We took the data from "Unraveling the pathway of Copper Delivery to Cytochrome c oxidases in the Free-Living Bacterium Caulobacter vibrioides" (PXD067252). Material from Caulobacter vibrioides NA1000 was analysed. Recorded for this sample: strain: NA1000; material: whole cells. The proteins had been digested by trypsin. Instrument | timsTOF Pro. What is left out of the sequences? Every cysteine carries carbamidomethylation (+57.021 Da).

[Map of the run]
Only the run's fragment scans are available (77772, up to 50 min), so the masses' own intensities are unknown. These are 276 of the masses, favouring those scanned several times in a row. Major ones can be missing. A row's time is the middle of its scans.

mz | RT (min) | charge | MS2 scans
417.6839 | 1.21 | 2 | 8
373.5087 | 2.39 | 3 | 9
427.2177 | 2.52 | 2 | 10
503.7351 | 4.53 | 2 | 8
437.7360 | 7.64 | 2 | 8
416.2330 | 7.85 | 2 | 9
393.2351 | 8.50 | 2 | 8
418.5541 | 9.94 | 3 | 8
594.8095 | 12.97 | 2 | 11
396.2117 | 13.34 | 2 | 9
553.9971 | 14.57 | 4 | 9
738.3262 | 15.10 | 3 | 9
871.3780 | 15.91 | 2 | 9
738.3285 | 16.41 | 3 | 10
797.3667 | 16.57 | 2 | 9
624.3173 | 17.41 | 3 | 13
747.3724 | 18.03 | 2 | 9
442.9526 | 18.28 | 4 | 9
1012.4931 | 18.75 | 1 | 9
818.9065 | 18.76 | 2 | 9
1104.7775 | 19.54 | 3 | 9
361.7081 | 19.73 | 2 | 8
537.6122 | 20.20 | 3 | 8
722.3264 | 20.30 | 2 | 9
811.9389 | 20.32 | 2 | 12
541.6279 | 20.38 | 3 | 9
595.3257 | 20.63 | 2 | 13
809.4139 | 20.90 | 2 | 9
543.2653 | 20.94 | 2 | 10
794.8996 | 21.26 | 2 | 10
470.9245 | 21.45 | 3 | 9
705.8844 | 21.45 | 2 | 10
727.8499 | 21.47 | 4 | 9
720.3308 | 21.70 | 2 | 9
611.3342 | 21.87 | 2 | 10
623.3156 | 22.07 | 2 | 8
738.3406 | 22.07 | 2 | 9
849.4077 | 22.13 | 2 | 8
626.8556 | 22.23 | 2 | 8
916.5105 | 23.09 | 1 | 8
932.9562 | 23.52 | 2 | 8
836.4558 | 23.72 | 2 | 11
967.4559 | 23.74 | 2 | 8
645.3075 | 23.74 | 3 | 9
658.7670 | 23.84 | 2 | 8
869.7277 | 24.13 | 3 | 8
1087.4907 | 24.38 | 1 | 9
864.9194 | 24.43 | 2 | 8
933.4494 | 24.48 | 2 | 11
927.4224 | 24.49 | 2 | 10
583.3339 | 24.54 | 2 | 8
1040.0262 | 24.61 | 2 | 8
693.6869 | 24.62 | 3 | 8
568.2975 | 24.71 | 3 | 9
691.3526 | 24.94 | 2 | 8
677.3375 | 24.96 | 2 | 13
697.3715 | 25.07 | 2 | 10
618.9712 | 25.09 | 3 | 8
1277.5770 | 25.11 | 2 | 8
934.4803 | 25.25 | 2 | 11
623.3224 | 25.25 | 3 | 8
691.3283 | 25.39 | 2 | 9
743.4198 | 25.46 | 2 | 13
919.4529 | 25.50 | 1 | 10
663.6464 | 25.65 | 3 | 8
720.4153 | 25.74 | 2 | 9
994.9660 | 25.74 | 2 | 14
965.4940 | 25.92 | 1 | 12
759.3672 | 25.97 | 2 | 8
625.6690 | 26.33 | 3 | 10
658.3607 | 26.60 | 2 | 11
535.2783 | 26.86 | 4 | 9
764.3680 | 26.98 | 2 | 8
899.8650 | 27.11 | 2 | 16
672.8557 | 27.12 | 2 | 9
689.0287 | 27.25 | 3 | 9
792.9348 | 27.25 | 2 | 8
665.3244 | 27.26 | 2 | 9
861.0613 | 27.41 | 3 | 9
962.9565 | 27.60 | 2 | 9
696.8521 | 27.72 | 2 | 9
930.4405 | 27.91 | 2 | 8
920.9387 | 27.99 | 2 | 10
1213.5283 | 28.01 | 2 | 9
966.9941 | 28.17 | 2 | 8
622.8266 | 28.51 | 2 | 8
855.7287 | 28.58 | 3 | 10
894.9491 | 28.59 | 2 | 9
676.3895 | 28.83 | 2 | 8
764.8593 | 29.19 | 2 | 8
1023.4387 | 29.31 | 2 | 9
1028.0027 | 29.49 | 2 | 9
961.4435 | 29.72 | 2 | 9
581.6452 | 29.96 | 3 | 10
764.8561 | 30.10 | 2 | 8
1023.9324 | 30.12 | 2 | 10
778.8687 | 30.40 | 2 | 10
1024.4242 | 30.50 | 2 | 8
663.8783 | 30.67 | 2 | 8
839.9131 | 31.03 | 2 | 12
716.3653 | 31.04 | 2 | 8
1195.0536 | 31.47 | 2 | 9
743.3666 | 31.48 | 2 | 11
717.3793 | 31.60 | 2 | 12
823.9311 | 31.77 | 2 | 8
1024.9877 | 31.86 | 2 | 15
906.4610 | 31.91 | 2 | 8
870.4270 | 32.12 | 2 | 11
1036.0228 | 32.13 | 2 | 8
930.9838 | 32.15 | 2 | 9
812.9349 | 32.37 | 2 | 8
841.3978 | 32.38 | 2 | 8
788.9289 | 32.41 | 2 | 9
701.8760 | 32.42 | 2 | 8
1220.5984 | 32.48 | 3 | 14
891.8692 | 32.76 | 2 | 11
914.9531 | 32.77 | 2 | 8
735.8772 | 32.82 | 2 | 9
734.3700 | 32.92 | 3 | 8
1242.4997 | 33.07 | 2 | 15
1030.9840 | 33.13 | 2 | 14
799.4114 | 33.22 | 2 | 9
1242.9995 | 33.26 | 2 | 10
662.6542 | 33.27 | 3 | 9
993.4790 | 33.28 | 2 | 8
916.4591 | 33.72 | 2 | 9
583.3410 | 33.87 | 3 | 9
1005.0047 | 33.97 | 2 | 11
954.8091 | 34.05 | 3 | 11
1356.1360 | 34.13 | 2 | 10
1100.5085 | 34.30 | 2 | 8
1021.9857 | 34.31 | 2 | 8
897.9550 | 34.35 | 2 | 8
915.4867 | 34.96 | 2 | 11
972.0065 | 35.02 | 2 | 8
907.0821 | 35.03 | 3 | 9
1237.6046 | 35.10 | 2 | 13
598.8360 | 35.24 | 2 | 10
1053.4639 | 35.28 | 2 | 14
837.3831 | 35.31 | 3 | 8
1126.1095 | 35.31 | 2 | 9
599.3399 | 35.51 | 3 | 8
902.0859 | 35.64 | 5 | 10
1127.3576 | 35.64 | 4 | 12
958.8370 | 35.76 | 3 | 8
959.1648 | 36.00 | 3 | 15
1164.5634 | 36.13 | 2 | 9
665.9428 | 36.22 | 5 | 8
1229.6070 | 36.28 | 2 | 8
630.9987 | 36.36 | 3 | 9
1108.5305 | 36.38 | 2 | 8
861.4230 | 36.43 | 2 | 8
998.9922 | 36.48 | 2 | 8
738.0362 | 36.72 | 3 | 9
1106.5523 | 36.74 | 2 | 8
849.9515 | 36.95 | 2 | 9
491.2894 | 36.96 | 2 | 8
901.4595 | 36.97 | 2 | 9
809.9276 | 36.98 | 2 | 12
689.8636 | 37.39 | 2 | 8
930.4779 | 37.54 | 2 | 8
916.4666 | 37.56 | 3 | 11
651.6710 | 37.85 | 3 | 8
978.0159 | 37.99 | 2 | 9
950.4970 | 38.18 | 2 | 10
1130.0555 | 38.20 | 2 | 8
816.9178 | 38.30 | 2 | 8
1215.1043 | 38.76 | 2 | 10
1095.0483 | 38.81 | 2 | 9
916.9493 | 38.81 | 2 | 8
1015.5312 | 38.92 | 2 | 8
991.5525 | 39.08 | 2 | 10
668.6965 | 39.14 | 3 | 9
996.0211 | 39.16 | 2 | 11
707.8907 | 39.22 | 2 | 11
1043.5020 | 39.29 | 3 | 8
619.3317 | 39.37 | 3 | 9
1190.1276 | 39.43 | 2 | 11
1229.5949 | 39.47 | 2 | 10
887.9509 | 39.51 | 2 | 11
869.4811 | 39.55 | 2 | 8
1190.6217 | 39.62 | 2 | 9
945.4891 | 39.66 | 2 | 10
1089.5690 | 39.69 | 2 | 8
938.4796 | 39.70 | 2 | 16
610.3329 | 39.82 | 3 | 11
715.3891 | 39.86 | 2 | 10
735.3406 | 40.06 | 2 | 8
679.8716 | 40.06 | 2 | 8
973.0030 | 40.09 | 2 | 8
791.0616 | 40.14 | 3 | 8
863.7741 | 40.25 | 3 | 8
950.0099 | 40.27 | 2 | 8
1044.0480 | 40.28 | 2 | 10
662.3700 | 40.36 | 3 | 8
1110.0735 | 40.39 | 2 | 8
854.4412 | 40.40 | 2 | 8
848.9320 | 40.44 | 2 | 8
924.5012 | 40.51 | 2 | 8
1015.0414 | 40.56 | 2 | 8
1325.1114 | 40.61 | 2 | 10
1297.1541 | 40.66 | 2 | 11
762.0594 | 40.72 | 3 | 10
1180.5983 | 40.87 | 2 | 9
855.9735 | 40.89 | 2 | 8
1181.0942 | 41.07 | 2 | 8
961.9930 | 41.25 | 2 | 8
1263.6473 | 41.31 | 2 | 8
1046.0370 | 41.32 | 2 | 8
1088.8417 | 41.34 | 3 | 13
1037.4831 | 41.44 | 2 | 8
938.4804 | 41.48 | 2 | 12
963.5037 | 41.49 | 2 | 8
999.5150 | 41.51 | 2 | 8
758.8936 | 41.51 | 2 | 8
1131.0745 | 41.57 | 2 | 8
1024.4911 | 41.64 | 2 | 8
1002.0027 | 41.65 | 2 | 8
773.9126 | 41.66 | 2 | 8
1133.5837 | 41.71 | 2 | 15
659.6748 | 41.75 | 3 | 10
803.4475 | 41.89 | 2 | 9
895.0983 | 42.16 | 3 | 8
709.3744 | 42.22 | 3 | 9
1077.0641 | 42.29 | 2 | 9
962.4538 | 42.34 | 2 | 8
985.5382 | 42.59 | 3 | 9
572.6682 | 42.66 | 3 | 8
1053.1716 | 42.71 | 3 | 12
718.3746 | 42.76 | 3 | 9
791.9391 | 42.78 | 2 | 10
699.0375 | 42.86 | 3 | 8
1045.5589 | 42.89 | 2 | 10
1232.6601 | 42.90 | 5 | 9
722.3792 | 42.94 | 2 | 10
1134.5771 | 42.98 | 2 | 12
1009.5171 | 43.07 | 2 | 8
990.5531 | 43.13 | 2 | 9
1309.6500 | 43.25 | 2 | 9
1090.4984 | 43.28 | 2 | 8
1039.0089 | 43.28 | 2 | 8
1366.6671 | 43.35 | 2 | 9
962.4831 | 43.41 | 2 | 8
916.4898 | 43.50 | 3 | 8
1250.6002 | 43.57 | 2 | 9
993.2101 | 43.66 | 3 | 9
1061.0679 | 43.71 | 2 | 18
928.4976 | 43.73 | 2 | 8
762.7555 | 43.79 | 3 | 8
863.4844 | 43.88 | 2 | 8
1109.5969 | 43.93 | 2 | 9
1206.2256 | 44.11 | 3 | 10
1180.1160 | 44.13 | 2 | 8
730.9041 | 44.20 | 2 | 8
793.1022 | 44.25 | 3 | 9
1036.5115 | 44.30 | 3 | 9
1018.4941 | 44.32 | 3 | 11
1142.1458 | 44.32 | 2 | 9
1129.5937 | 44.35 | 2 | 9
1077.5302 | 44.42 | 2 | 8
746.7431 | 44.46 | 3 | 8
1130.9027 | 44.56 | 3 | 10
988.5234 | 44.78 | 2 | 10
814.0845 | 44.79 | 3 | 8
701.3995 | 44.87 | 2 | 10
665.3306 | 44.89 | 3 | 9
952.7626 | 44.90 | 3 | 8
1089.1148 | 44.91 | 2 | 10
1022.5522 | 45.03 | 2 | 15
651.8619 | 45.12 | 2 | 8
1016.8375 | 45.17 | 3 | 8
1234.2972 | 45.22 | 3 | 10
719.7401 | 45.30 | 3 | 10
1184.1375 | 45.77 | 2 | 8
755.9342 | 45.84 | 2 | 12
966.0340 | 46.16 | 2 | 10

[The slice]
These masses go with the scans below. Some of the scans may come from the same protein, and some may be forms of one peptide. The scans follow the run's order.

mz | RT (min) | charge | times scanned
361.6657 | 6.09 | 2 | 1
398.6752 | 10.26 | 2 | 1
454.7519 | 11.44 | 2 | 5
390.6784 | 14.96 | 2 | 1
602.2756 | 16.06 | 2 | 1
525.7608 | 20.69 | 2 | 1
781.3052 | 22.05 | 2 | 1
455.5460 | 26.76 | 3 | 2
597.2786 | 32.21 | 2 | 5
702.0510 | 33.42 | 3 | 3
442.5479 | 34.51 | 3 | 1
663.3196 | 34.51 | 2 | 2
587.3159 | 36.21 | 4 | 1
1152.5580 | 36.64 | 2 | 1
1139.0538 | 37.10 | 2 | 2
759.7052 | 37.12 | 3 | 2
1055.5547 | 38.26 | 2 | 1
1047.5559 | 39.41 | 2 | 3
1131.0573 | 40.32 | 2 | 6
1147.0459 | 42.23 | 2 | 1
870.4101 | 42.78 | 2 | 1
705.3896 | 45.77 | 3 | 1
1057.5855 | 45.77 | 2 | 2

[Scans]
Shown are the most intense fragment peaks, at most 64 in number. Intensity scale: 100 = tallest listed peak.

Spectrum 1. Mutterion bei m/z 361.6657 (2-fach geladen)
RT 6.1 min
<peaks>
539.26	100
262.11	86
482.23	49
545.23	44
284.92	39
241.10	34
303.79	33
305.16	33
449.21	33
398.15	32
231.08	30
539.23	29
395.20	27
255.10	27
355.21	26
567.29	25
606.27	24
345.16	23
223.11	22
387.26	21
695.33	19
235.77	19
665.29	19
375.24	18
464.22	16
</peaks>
Sequence: SGGGSMAR, weak, 60%
Peaks accounted for: y4+ (464.22), b4-H2O+ (241.10)

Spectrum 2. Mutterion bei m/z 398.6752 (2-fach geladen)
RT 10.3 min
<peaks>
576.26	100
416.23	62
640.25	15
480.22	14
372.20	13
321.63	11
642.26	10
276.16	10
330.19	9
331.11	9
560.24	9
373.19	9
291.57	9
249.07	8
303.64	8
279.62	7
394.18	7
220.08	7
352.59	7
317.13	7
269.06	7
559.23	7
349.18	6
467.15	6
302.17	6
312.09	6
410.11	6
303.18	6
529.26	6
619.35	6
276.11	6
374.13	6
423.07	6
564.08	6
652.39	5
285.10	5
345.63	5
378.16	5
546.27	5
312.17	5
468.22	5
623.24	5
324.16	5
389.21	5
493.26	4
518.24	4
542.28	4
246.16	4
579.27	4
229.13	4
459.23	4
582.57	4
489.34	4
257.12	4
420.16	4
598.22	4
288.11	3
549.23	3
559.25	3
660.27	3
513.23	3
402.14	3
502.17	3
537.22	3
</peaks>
Sequence: GVCSM[Oxidation]AR, strong, 90%
Peaks accounted for: y2+ (246.16), y4+ (480.22), y5+ (640.25), b3+ (317.13), y2-NH3+ (229.13), y4-CH4SO+ (416.23), y5-CH4SO+ (576.26)

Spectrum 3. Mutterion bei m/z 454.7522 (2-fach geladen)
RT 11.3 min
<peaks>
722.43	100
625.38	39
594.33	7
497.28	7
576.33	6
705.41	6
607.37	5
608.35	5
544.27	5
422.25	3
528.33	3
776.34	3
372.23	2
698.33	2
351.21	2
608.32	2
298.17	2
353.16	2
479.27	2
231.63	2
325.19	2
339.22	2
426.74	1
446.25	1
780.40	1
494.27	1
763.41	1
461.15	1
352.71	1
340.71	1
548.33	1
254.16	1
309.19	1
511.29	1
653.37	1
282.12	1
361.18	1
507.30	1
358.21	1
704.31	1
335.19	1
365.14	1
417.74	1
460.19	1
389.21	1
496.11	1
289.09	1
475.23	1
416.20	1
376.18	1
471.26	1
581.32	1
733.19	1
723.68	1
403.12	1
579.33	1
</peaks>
Sequence: GEPPRAPGK, very strong, 99%
Peaks accounted for: y4+ (372.23), y5+ (528.33), y6+ (625.38), y7+ (722.43), b6+ (608.32), y5-NH3+ (511.29), y6-NH3+ (608.35), y7-NH3+ (705.41), internal PPRA (422.25), internal PRAPG (479.27), internal PPRAPG (576.33)

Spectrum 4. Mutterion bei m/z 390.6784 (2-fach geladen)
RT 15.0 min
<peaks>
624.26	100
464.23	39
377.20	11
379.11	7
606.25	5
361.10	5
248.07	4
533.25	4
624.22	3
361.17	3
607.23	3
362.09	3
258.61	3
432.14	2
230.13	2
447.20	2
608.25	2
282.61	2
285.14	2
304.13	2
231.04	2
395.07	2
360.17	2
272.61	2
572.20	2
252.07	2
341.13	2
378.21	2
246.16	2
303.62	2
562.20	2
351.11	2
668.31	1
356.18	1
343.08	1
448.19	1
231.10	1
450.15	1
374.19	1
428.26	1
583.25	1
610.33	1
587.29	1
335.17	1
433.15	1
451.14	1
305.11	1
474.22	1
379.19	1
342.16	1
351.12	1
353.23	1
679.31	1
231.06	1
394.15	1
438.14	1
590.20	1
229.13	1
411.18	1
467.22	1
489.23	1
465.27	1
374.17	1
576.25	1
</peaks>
Relative to scan 2, the neutral mass is about 15.99 Da lighter. Recurring here: that scan's y2+. Shifted by that mass: that scan's y4+ to 464.23, y5+ to 624.26.
Sequence: GVCSMAR, very strong, 99%
Peaks accounted for: y2+ (246.16), y3+ (377.20), y4+ (464.23), y5+ (624.26), y2-NH3+ (229.13), y3-NH3+ (360.17), y4-NH3+ (447.20), y5-H2O+ (606.25), y5-NH3+ (607.23), y5-H2O++ (303.62), internal CS (248.07), internal CSM-H2O (361.10), internal CSM (379.11)

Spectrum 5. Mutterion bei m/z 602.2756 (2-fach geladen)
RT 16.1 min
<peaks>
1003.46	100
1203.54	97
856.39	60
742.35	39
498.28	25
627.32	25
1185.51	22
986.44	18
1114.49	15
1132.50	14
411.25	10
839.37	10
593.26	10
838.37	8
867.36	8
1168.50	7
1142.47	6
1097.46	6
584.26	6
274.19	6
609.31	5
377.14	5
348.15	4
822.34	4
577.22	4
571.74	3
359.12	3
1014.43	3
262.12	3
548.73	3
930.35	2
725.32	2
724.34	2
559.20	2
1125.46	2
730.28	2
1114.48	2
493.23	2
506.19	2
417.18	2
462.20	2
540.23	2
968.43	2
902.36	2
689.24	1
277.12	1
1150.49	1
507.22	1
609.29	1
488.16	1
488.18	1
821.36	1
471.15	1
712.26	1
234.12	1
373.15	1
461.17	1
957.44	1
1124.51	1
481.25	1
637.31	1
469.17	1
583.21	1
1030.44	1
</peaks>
Sequence: AEFNDESHVR, very strong, 99%
Peaks accounted for: y2+ (274.19), y3+ (411.25), y4+ (498.28), y5+ (627.32), y6+ (742.35), y7+ (856.39), y8+ (1003.46), y9+ (1132.50), b3+ (348.15), b4+ (462.20), b5+ (577.22), b8+ (930.35), y4-NH3+ (481.25), y5-H2O+ (609.31), y6-H2O+ (724.34), y6-NH3+ (725.32), y7-NH3+ (839.37), y8-NH3+ (986.44), y8-H2O++ (493.23), y9-H2O+ (1114.49), b6-NH3+ (689.24), a8+ (902.36), precursor-H2O++ (593.26), precursor+ (1203.54), internal FN-CO (234.12), internal FN (262.12), internal EF (277.12), internal NDE (359.12), internal FND (377.14), internal DESH (469.17), internal EFND (506.19)

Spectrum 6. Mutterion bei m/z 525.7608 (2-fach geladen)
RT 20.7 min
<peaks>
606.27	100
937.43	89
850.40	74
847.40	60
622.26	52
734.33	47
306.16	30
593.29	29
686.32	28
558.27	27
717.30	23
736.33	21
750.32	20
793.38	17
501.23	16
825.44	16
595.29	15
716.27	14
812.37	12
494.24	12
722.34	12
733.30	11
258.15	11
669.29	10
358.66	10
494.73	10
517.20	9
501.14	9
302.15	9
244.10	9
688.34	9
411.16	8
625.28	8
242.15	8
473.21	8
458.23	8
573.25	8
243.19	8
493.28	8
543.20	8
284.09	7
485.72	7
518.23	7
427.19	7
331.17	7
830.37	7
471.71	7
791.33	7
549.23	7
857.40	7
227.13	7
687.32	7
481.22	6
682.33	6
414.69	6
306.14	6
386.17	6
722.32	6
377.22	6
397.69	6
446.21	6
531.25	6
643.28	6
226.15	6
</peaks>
Sequence: ISGAESEVMK, very strong, 99%
Peaks accounted for: y3+ (377.22), y5+ (593.29), y6+ (722.34), y7+ (793.38), y8+ (850.40), y9+ (937.43), b5+ (458.23)
Another precursor seems to contribute: GM[Oxidation]IQGQDMR/2 at m/z 526.24, with y2+ (306.16), b4+ (446.21), y5+ (606.27), y6+ (734.33), y7+ (847.40)

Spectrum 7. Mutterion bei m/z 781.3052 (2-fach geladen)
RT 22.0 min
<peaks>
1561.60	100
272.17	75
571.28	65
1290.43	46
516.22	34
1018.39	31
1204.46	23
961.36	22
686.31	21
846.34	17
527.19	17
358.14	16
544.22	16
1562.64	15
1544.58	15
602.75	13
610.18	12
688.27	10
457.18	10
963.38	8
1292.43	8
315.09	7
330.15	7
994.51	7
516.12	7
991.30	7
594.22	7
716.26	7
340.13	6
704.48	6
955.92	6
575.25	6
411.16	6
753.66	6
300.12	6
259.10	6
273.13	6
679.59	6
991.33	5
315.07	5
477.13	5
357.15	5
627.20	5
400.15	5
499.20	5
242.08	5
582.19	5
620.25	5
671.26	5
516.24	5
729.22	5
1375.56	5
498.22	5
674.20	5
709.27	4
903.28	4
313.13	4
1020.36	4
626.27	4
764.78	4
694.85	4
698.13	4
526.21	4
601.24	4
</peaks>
Sequence: ADGNWGDCDPSDPR, very strong, 99%
Peaks accounted for: y2+ (272.17), y5+ (571.28), y6+ (686.31), y7+ (846.34), y8+ (961.36), y9+ (1018.39), y10+ (1204.46), y10++ (602.75), y12+ (1375.56), y12++ (688.27), b4+ (358.14), b5+ (544.22), b6+ (601.24), b7+ (716.26), b9+ (991.33), b12+ (1290.43), y10-NH3++ (594.22), b4-H2O+ (340.13), b5-H2O+ (526.21), b5-NH3+ (527.19), a5+ (516.22), precursor+ (1561.60), internal DPS (300.12)

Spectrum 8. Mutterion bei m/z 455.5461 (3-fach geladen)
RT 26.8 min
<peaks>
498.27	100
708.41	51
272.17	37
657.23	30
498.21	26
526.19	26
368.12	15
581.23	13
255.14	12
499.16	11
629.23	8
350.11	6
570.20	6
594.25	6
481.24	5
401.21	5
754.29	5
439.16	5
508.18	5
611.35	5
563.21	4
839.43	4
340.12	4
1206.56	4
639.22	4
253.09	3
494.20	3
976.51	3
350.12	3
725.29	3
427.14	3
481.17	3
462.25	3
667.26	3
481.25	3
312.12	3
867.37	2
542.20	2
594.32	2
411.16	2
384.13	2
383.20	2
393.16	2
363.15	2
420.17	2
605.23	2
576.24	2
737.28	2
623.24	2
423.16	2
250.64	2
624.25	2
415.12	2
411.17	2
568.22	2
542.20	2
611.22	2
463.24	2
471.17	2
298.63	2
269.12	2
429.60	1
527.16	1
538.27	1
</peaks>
Sequence: SADDHMPLPEPR, very strong, 99%
Peaks accounted for: y2+ (272.17), y3+ (401.21), y4+ (498.27), y5+ (611.35), y6+ (708.41), y7+ (839.43), y8+ (976.51), y10+ (1206.56), b5+ (526.19), b6+ (657.23), b7+ (754.29), b8+ (867.37), y2-NH3+ (255.14), y3-H2O+ (383.20), y4-NH3+ (481.24), y5-NH3+ (594.32), b5-H2O+ (508.18), b6-H2O+ (639.22), a6+ (629.23), internal DH (253.09), internal DDH (368.12), internal DHM (384.13), internal ADDH (439.16), internal DDHM (499.16)

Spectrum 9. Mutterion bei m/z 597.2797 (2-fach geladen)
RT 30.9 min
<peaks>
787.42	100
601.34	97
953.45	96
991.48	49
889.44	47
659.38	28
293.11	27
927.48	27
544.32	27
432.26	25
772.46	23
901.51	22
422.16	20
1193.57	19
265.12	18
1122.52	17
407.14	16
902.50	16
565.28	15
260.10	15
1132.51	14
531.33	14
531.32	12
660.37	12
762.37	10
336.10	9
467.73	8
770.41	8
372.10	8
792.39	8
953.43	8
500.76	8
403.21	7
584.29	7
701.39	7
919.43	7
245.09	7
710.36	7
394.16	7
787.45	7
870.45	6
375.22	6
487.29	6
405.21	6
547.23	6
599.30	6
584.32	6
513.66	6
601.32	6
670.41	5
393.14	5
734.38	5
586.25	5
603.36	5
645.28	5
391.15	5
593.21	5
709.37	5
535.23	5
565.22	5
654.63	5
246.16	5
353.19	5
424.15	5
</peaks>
Sequence: AMGM[Oxidation]WGGLQAR, very strong, 99%
Peaks accounted for: y2+ (246.16), y4+ (487.29), y5+ (544.32), y6+ (601.34), y7+ (787.42), y8++ (467.73), y9+ (991.48), y10+ (1122.52), b3+ (260.10), b4+ (407.14), b5+ (593.21), y6-NH3+ (584.32), y7-NH3+ (770.41), y8-CH4SO+ (870.45), y9-CH4SO+ (927.48), b6-CH4SO+ (586.25), a5+ (565.22), precursor-CH4SO++ (565.28), internal MGM[Oxidation] (336.10)

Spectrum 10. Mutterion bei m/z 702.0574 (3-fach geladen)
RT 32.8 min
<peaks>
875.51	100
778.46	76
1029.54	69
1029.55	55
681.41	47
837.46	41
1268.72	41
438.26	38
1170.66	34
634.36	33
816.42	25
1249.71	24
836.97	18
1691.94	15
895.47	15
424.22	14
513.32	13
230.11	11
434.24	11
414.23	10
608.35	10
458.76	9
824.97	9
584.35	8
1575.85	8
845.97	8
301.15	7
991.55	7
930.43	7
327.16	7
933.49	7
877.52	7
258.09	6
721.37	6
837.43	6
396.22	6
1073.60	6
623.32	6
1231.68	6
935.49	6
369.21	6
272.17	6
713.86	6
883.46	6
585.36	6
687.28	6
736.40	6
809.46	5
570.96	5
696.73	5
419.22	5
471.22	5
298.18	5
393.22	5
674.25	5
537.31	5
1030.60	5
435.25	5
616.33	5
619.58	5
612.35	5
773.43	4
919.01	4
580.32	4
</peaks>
Sequence: LTGAAPPQTPPPTPPPAPLQR, very strong, 99%
Peaks accounted for: y4+ (513.32), y5+ (584.35), y6+ (681.41), y7+ (778.46), y8+ (875.51), y8++ (438.26), y10+ (1073.60), y10++ (537.31), y11+ (1170.66), y12++ (634.36), y16++ (845.97), b5+ (414.23), b7+ (608.35), b8+ (736.40), b9+ (837.46), y12-H2O+ (1249.71), y15-H2O+ (1575.85), y16-H2O++ (836.97), b5-H2O+ (396.22), a9+ (809.46), internal TGAA (301.15), internal PPQT (424.22)

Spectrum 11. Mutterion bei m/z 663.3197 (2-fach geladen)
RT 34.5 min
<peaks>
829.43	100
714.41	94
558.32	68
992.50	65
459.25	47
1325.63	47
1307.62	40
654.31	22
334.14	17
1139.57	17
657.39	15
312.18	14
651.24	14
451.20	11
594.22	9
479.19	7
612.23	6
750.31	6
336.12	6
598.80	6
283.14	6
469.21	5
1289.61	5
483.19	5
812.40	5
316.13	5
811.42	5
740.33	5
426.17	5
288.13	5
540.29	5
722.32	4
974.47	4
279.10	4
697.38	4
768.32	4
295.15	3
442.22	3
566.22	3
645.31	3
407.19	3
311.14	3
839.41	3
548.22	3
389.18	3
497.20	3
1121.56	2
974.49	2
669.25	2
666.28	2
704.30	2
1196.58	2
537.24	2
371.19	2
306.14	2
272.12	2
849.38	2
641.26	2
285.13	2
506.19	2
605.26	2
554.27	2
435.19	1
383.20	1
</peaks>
Sequence: EGFYDGVVFHR, very strong, 99%
Peaks accounted for: y2+ (312.18), y3+ (459.25), y4+ (558.32), y5+ (657.39), y6+ (714.41), y7+ (829.43), y8+ (992.50), y9+ (1139.57), y10+ (1196.58), y10++ (598.80), b3+ (334.14), b4+ (497.20), b5+ (612.23), b6+ (669.25), b7+ (768.32), y2-NH3+ (295.15), y3-NH3+ (442.22), y6-NH3+ (697.38), y7-H2O+ (811.42), y7-NH3+ (812.40), y8-H2O+ (974.49), y9-H2O+ (1121.56), b3-H2O+ (316.13), b4-H2O+ (479.19), b5-H2O+ (594.22), b6-H2O+ (651.24), b7-H2O+ (750.31), b8-H2O+ (849.38), a3+ (306.14), a4+ (469.21), a6+ (641.26), a7+ (740.33), precursor-H2O++ (654.31), precursor+ (1325.63), internal DGV (272.12), internal YD (279.10), internal FY-CO (283.14), internal FH (285.13), internal FY (311.14), internal YDG (336.12), internal DGVV (371.19), internal FYD (426.17), internal YDGV (435.19), internal GFYD (483.19)

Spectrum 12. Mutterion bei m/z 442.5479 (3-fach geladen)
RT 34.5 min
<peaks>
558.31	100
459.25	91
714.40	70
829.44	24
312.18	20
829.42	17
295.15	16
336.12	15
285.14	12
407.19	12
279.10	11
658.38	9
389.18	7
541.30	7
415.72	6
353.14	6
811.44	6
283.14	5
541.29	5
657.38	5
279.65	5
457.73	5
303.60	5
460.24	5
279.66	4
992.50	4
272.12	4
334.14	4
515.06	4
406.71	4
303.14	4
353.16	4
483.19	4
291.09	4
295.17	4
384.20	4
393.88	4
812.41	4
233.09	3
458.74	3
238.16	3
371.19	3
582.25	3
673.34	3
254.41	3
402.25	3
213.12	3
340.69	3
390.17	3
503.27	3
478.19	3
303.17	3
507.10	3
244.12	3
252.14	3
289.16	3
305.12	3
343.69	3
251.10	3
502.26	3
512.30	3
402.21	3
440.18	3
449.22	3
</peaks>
The same neutral mass as scan 11, at another charge and at about the same time. The peaks in common include that scan's b3+, y2+, y3+, y4+, y5+, y6+, y7+ and y8+.
Sequence: EGFYDGVVFHR, very strong, 99%
Peaks accounted for: y2+ (312.18), y3+ (459.25), y4+ (558.31), y4++ (279.66), y5+ (657.38), y6+ (714.40), y7+ (829.44), y8+ (992.50), b3+ (334.14), y2-NH3+ (295.15), y4-NH3+ (541.29), y7-NH3+ (812.41), y7-NH3++ (406.71), internal YD-CO (251.10), internal DGV (272.12), internal YD (279.10), internal YDG (336.12), internal DGVV (371.19), internal VFH (384.20)

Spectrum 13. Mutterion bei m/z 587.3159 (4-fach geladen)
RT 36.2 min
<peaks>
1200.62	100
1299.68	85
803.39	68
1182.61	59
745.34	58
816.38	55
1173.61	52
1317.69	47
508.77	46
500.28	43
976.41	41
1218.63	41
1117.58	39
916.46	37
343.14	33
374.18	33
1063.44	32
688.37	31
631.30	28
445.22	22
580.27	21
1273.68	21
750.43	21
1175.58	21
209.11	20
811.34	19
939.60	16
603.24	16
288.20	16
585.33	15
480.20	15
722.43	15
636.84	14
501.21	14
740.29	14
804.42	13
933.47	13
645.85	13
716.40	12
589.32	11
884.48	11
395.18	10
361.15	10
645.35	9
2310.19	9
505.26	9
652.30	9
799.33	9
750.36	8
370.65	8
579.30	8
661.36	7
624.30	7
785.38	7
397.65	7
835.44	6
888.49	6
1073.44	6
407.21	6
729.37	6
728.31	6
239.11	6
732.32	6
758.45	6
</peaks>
Sequence: RPSPAGALHETTVIIDTSPDLR, strong, 90%
Peaks accounted for: y2+ (288.20), y4+ (500.28), y6+ (688.37), y7+ (803.39), b8+ (750.43), b10++ (508.77), b11+ (1117.58), b12+ (1218.63), b13+ (1317.69), y7-H2O+ (785.38), b12-H2O+ (1200.62), b13-H2O+ (1299.68), a8+ (722.43)

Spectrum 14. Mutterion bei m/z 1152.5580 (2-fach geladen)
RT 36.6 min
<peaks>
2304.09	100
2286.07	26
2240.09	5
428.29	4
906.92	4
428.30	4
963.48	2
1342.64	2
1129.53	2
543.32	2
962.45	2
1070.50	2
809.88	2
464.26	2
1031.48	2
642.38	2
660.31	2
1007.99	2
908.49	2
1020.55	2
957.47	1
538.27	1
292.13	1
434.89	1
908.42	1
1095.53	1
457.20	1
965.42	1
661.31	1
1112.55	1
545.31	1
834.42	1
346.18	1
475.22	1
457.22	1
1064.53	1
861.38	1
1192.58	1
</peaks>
Sequence: QYTVWGQVTEGM[Oxidation]EHVDALPK, strong, 90%
Peaks accounted for: y4+ (428.29), y5+ (543.32), y6+ (642.38), y8+ (908.49), y10+ (1112.55), y12+ (1342.64), y16++ (906.92), b2+ (292.13), b10+ (1192.58), y10-NH3+ (1095.53), b4-NH3+ (475.22), b5-H2O+ (660.31), b5-NH3+ (661.31), b17-H2O++ (965.42), b19-H2O++ (1070.50), precursor+ (2304.09)

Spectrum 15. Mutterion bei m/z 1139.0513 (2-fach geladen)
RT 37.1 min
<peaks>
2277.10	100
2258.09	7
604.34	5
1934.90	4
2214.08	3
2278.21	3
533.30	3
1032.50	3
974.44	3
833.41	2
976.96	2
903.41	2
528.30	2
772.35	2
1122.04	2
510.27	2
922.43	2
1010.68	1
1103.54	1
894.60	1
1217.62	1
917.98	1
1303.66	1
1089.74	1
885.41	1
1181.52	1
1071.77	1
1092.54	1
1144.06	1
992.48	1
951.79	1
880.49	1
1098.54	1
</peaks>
Sequence: NPIQM[Oxidation]ATMASIAAQNDAGSTLR, moderate, 75%; NPIQMATM[Oxidation]ASIAAQNDAGSTLR, very weak, 15%
The doubt is over which residue is modified.
Peaks accounted for, taking the likeliest candidate: y5+ (533.30), y6+ (604.34), y8+ (833.41), y10+ (1032.50), y11+ (1103.54), y13+ (1303.66), y19++ (976.96), b7+ (772.35), b8+ (903.41), b9+ (974.44), y19-H2O+ (1934.90), b8-H2O+ (885.41), precursor+ (2277.10)

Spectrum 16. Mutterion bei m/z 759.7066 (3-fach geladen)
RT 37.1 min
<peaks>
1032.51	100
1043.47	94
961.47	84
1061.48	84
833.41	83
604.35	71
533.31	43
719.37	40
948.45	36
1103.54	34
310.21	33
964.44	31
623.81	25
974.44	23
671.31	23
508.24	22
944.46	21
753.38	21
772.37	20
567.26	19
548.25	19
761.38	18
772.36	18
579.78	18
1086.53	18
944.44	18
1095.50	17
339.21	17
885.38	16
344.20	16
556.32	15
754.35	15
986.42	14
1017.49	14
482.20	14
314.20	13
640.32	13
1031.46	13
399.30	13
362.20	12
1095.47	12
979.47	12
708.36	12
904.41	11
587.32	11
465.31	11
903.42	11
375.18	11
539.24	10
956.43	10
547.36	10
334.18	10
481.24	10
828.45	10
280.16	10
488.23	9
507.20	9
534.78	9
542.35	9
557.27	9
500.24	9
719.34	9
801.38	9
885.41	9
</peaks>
Sequence: NPIQM[Oxidation]ATMASIAAQNDAGSTLR, very strong, 98%
Peaks accounted for: y5+ (533.31), y6+ (604.35), y7+ (719.37), y8+ (833.41), y9+ (961.47), y9++ (481.24), y10+ (1032.51), y11+ (1103.54), y15++ (753.38), b6+ (671.31), b7+ (772.36), b8+ (903.42), b9+ (974.44), b10+ (1061.48), y6-NH3+ (587.32), y9-NH3+ (944.44), y10-NH3++ (508.24), y11-NH3+ (1086.53), y18-NH3++ (904.41), b7-H2O+ (754.35), b8-H2O+ (885.41), b9-H2O+ (956.43), b10-H2O+ (1043.47)

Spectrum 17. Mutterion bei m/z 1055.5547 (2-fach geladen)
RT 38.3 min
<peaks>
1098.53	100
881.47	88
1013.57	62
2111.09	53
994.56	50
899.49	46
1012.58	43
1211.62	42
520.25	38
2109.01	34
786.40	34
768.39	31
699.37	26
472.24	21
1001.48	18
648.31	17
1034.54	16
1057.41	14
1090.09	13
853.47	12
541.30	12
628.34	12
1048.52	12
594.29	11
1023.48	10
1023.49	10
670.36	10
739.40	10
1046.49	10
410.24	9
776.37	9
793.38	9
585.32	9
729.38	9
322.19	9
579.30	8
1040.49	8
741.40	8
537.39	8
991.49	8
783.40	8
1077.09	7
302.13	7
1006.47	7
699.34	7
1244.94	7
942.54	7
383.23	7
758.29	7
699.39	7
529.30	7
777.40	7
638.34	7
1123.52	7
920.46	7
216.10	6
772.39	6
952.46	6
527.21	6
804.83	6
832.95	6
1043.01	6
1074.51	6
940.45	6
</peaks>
Sequence: GVLSAEAASILPPGAQQPTM[Oxidation]R, very strong, 99%
Peaks accounted for: y4+ (520.25), y5+ (648.31), y6+ (776.37), y9+ (1001.48), y10+ (1098.53), y11+ (1211.62), y15++ (777.40), b7+ (628.34), b8+ (699.37), b9+ (786.40), b10+ (899.49), b11+ (1012.58), y10-CH4SO+ (1034.54), b5-H2O+ (410.24), b9-H2O+ (768.39), b10-H2O+ (881.47), b11-H2O+ (994.56)

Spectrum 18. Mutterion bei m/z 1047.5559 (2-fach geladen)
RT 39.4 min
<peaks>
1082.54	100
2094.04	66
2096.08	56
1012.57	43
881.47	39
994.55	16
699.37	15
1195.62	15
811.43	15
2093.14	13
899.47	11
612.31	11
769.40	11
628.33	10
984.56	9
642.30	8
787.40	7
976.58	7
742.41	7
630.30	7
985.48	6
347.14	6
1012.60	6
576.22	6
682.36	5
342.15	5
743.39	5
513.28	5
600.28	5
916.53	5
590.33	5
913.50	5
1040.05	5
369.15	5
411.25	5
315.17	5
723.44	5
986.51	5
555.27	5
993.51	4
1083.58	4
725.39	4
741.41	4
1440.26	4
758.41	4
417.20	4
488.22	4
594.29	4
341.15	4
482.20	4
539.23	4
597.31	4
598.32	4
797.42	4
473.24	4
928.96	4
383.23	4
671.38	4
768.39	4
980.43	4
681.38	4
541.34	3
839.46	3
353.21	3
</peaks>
Relative to scan 17, the neutral mass is about 16.00 Da lighter. Recurring here: scan 17's b7+, b8+, b10+ and b11+. Moved by the same mass, divided by the ion's charge: scan 17's y9+ to 985.48, y10+ to 1082.54, y11+ to 1195.62, y15++ to 769.40.
Sequence: GVLSAEAASILPPGAQQPTMR, strong, 90%
Peaks accounted for: y9+ (985.48), y10+ (1082.54), y11+ (1195.62), y11++ (598.32), y15++ (769.40), b7+ (628.33), b8+ (699.37), b10+ (899.47), b11+ (1012.57), y14-NH3++ (725.39), b9-H2O+ (768.39), b10-H2O+ (881.47), b11-H2O+ (994.55)

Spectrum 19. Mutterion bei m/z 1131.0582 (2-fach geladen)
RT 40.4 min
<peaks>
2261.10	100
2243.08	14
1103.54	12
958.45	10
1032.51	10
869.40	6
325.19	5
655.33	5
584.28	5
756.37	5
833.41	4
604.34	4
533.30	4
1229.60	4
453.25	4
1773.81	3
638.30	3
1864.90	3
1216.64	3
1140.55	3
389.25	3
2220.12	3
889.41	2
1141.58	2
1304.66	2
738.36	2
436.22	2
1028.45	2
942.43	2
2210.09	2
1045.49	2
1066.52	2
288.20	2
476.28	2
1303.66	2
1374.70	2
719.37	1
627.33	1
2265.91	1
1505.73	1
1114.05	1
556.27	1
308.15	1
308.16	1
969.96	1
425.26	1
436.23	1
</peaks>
Compared with scan 16, this peptide measures about 16.00 Da lighter. Shared peaks include that scan's y5+, y6+, y7+, y8+, y10+ and y11+. Moved by the same mass: scan 16's b6+ to 655.33, b7+ to 756.37, b9+ to 958.45, b10+ to 1045.49.
Sequence: NPIQMATMASIAAQNDAGSTLR, very strong, 99%
Peaks accounted for: y2+ (288.20), y3+ (389.25), y4+ (476.28), y5+ (533.30), y6+ (604.34), y7+ (719.37), y8+ (833.41), y10+ (1032.51), y11+ (1103.54), y12+ (1216.64), y13+ (1303.66), y14+ (1374.70), y15+ (1505.73), b3+ (325.19), b4+ (453.25), b5+ (584.28), b6+ (655.33), b7+ (756.37), b9+ (958.45), b10+ (1045.49), b12+ (1229.60), b3-NH3+ (308.16), b4-NH3+ (436.22), b6-NH3+ (638.30), b7-H2O+ (738.36), b8-H2O+ (869.40), b10-NH3+ (1028.45), b11-H2O+ (1140.55), a6+ (627.33), precursor+ (2261.10), y13+ iso1 (1304.66)

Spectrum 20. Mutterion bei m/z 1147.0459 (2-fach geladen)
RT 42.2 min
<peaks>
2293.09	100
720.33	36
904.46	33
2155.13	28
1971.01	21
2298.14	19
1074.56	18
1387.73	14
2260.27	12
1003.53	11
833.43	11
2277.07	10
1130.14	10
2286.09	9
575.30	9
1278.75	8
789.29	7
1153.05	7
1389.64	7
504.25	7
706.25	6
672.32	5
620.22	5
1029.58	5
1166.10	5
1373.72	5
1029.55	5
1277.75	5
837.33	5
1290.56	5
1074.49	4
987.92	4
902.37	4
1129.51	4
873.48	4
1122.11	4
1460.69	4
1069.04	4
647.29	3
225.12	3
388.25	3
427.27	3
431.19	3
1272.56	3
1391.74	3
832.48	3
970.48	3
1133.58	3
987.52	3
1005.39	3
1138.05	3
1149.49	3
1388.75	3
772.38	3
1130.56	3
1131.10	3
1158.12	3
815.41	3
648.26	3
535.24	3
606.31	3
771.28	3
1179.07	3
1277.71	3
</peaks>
Sequence: NPIQM[Oxidation]ATM[Oxidation]ASIAAQNDAGSTLR, weak, 60%
Peaks accounted for: y8+ (833.43), b7+ (772.38), b14+ (1460.69), y8-H2O+ (815.41), b8-NH3+ (902.37), precursor-H2O++ (1138.05), precursor+ (2293.09)

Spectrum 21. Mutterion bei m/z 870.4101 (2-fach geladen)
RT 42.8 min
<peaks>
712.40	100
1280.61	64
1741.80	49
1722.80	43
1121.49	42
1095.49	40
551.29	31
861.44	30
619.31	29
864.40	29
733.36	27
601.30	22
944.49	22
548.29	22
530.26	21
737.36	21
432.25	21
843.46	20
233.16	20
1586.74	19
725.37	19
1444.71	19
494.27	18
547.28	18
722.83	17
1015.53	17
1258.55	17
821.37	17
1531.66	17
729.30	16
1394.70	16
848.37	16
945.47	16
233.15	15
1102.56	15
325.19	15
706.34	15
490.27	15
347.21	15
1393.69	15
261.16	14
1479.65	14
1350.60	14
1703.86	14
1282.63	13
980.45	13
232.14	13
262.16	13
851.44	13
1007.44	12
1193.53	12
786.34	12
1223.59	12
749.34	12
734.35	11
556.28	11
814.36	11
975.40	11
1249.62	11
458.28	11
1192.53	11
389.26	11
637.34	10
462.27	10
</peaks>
Sequence: LFEGTAEQMWDSLGR, very strong, 99%
Peaks accounted for: y2+ (232.14), y4+ (432.25), y5+ (547.28), y6+ (733.36), y7+ (864.40), y9+ (1121.49), y10+ (1192.53), y12+ (1350.60), y13+ (1479.65), b2+ (261.16), b6+ (619.31), b9+ (1007.44), b10+ (1193.53), b5-H2O+ (530.26), b6-H2O+ (601.30), a2+ (233.16)
Another precursor seems to contribute: QTLFFSATMPPEITR/2 at m/z 869.95, with b5+ (637.34), y6+ (712.40), y8+ (944.49), y11+ (1249.62)

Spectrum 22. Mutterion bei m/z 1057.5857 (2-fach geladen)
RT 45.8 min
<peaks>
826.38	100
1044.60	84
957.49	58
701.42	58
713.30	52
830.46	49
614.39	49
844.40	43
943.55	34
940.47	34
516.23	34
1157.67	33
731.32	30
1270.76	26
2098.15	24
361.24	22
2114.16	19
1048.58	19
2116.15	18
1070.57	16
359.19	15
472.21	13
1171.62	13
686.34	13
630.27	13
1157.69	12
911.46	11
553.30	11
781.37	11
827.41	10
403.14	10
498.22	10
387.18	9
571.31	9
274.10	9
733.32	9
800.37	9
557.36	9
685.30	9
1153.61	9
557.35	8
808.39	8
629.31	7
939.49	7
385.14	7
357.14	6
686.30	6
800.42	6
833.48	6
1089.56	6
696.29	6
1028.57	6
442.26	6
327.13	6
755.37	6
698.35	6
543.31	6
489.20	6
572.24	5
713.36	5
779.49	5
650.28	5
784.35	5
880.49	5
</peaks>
Sequence: SADLENTLILTLESGPVTIK, very strong, 99%
Peaks accounted for: y3+ (361.24), y5+ (557.36), y6+ (614.39), y7+ (701.42), y8+ (830.46), y9+ (943.55), y10+ (1044.60), y11+ (1157.67), y12+ (1270.76), b3+ (274.10), b4+ (387.18), b5+ (516.23), b6+ (630.27), b7+ (731.32), b8+ (844.40), b9+ (957.49), b10+ (1070.57), b11+ (1171.62), b5-H2O+ (498.22), b7-H2O+ (713.30), b9-H2O+ (939.49), b9-NH3+ (940.47), b11-H2O+ (1153.61), precursor-H2O++ (1048.58), precursor+ (2114.16)

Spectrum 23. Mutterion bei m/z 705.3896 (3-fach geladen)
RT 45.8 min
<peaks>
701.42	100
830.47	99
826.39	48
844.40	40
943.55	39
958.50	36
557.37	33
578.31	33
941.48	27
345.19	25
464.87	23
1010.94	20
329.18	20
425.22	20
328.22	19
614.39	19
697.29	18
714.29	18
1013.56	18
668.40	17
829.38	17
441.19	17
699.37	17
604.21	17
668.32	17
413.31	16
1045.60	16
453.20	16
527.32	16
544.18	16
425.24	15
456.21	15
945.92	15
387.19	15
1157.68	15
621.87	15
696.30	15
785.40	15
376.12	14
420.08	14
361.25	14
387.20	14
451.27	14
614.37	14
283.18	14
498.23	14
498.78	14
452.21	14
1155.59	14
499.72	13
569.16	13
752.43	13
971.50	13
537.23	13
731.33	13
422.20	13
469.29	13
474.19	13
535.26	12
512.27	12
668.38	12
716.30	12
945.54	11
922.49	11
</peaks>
Same neutral mass as scan 22, in a different charge state and at about the same time. Shared peaks include that scan's b8+, y3+, y5+, y6+, y7+, y8+, y9+ and y11+.
Sequence: SADLENTLILTLESGPVTIK, very strong, 99%
Peaks accounted for: y3+ (361.25), y5+ (557.37), y6+ (614.39), y7+ (701.42), y8+ (830.47), y9+ (943.55), y11+ (1157.68), b4+ (387.19), b7+ (731.33), b8+ (844.40), b5-H2O+ (498.23), b7-NH3+ (714.29), b8-H2O+ (826.39)

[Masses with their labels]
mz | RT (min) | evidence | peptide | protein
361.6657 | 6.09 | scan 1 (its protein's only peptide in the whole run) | SGGGSMAR (uncertain) | Transporter, putative (Q9A612), if the peptide is right (rests on one peptide)
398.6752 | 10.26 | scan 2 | GVCSM[Oxidation]AR | Peptidyl-prolyl cis-trans isomerase (A0A0H3C7Y1)
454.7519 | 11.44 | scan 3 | GEPPRAPGK | Peptidyl-prolyl cis-trans isomerase (A0A0H3C7Y1)
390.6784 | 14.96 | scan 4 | GVCSMAR | Peptidyl-prolyl cis-trans isomerase (A0A0H3C7Y1)
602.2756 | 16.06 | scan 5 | AEFNDESHVR | Peptidyl-prolyl cis-trans isomerase (A0A0H3C7Y1)
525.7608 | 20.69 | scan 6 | ISGAESEVMK | CopY/TcrY family transcriptional repressor (A0A0H3C8M5)
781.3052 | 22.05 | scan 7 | ADGNWGDCDPSDPR | Metal-dependent hydrolase (A0A0H3C7N9)
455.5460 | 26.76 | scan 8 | SADDHMPLPEPR | rsaD
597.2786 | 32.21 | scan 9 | AMGM[Oxidation]WGGLQAR | rsaD
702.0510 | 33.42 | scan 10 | LTGAAPPQTPPPTPPPAPLQR | rsaD
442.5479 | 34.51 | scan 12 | EGFYDGVVFHR | Peptidyl-prolyl cis-trans isomerase (A0A0H3C7Y1)
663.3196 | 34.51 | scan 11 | EGFYDGVVFHR | Peptidyl-prolyl cis-trans isomerase (A0A0H3C7Y1)
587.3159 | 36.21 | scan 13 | RPSPAGALHETTVIIDTSPDLR | Metal-dependent hydrolase (A0A0H3C7N9)
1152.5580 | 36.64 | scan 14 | QYTVWGQVTEGM[Oxidation]EHVDALPK | Peptidyl-prolyl cis-trans isomerase (A0A0H3C7Y1)
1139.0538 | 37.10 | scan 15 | NPIQM[Oxidation]ATMASIAAQNDAGSTLR (site uncertain) | rsaD
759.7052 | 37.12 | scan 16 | NPIQM[Oxidation]ATMASIAAQNDAGSTLR | rsaD
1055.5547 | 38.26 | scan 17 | GVLSAEAASILPPGAQQPTM[Oxidation]R | rsaD
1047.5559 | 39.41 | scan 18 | GVLSAEAASILPPGAQQPTMR | rsaD
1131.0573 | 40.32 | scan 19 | NPIQMATMASIAAQNDAGSTLR | rsaD
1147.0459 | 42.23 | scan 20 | NPIQM[Oxidation]ATM[Oxidation]ASIAAQNDAGSTLR (uncertain) | rsaD, if the peptide is right
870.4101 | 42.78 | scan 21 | LFEGTAEQMWDSLGR | gloB
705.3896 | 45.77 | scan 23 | SADLENTLILTLESGPVTIK | Peptidyl-prolyl cis-trans isomerase (A0A0H3C7Y1)
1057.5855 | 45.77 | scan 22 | SADLENTLILTLESGPVTIK | Peptidyl-prolyl cis-trans isomerase (A0A0H3C7Y1)

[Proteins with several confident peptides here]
- Scans 2, 3, 4, 5, 11, 12, 14, 22 and 23: 6 peptides of Peptidyl-prolyl cis-trans isomerase (CCNA_01655, A0A0H3C7Y1). These scans cover residues 2-21, 40-50, 77-93 and 117-145 of its 155 residues.
- Scans 7 and 13: 2 peptides of Metal-dependent hydrolase (CCNA_01897, A0A0H3C7N9). These scans cover residues 21-34 and 46-67 of its 268 residues.
- Scans 8, 9, 10, 15, 16, 17, 18 and 19: 5 peptides of Type I protein secretion ATP-binding protein RsaD (rsaD, A0A0H3C5F7). These scans cover residues 180-201, 208-218, 316-348 and 556-576 of its 578 residues. Scan 20 may belong here too.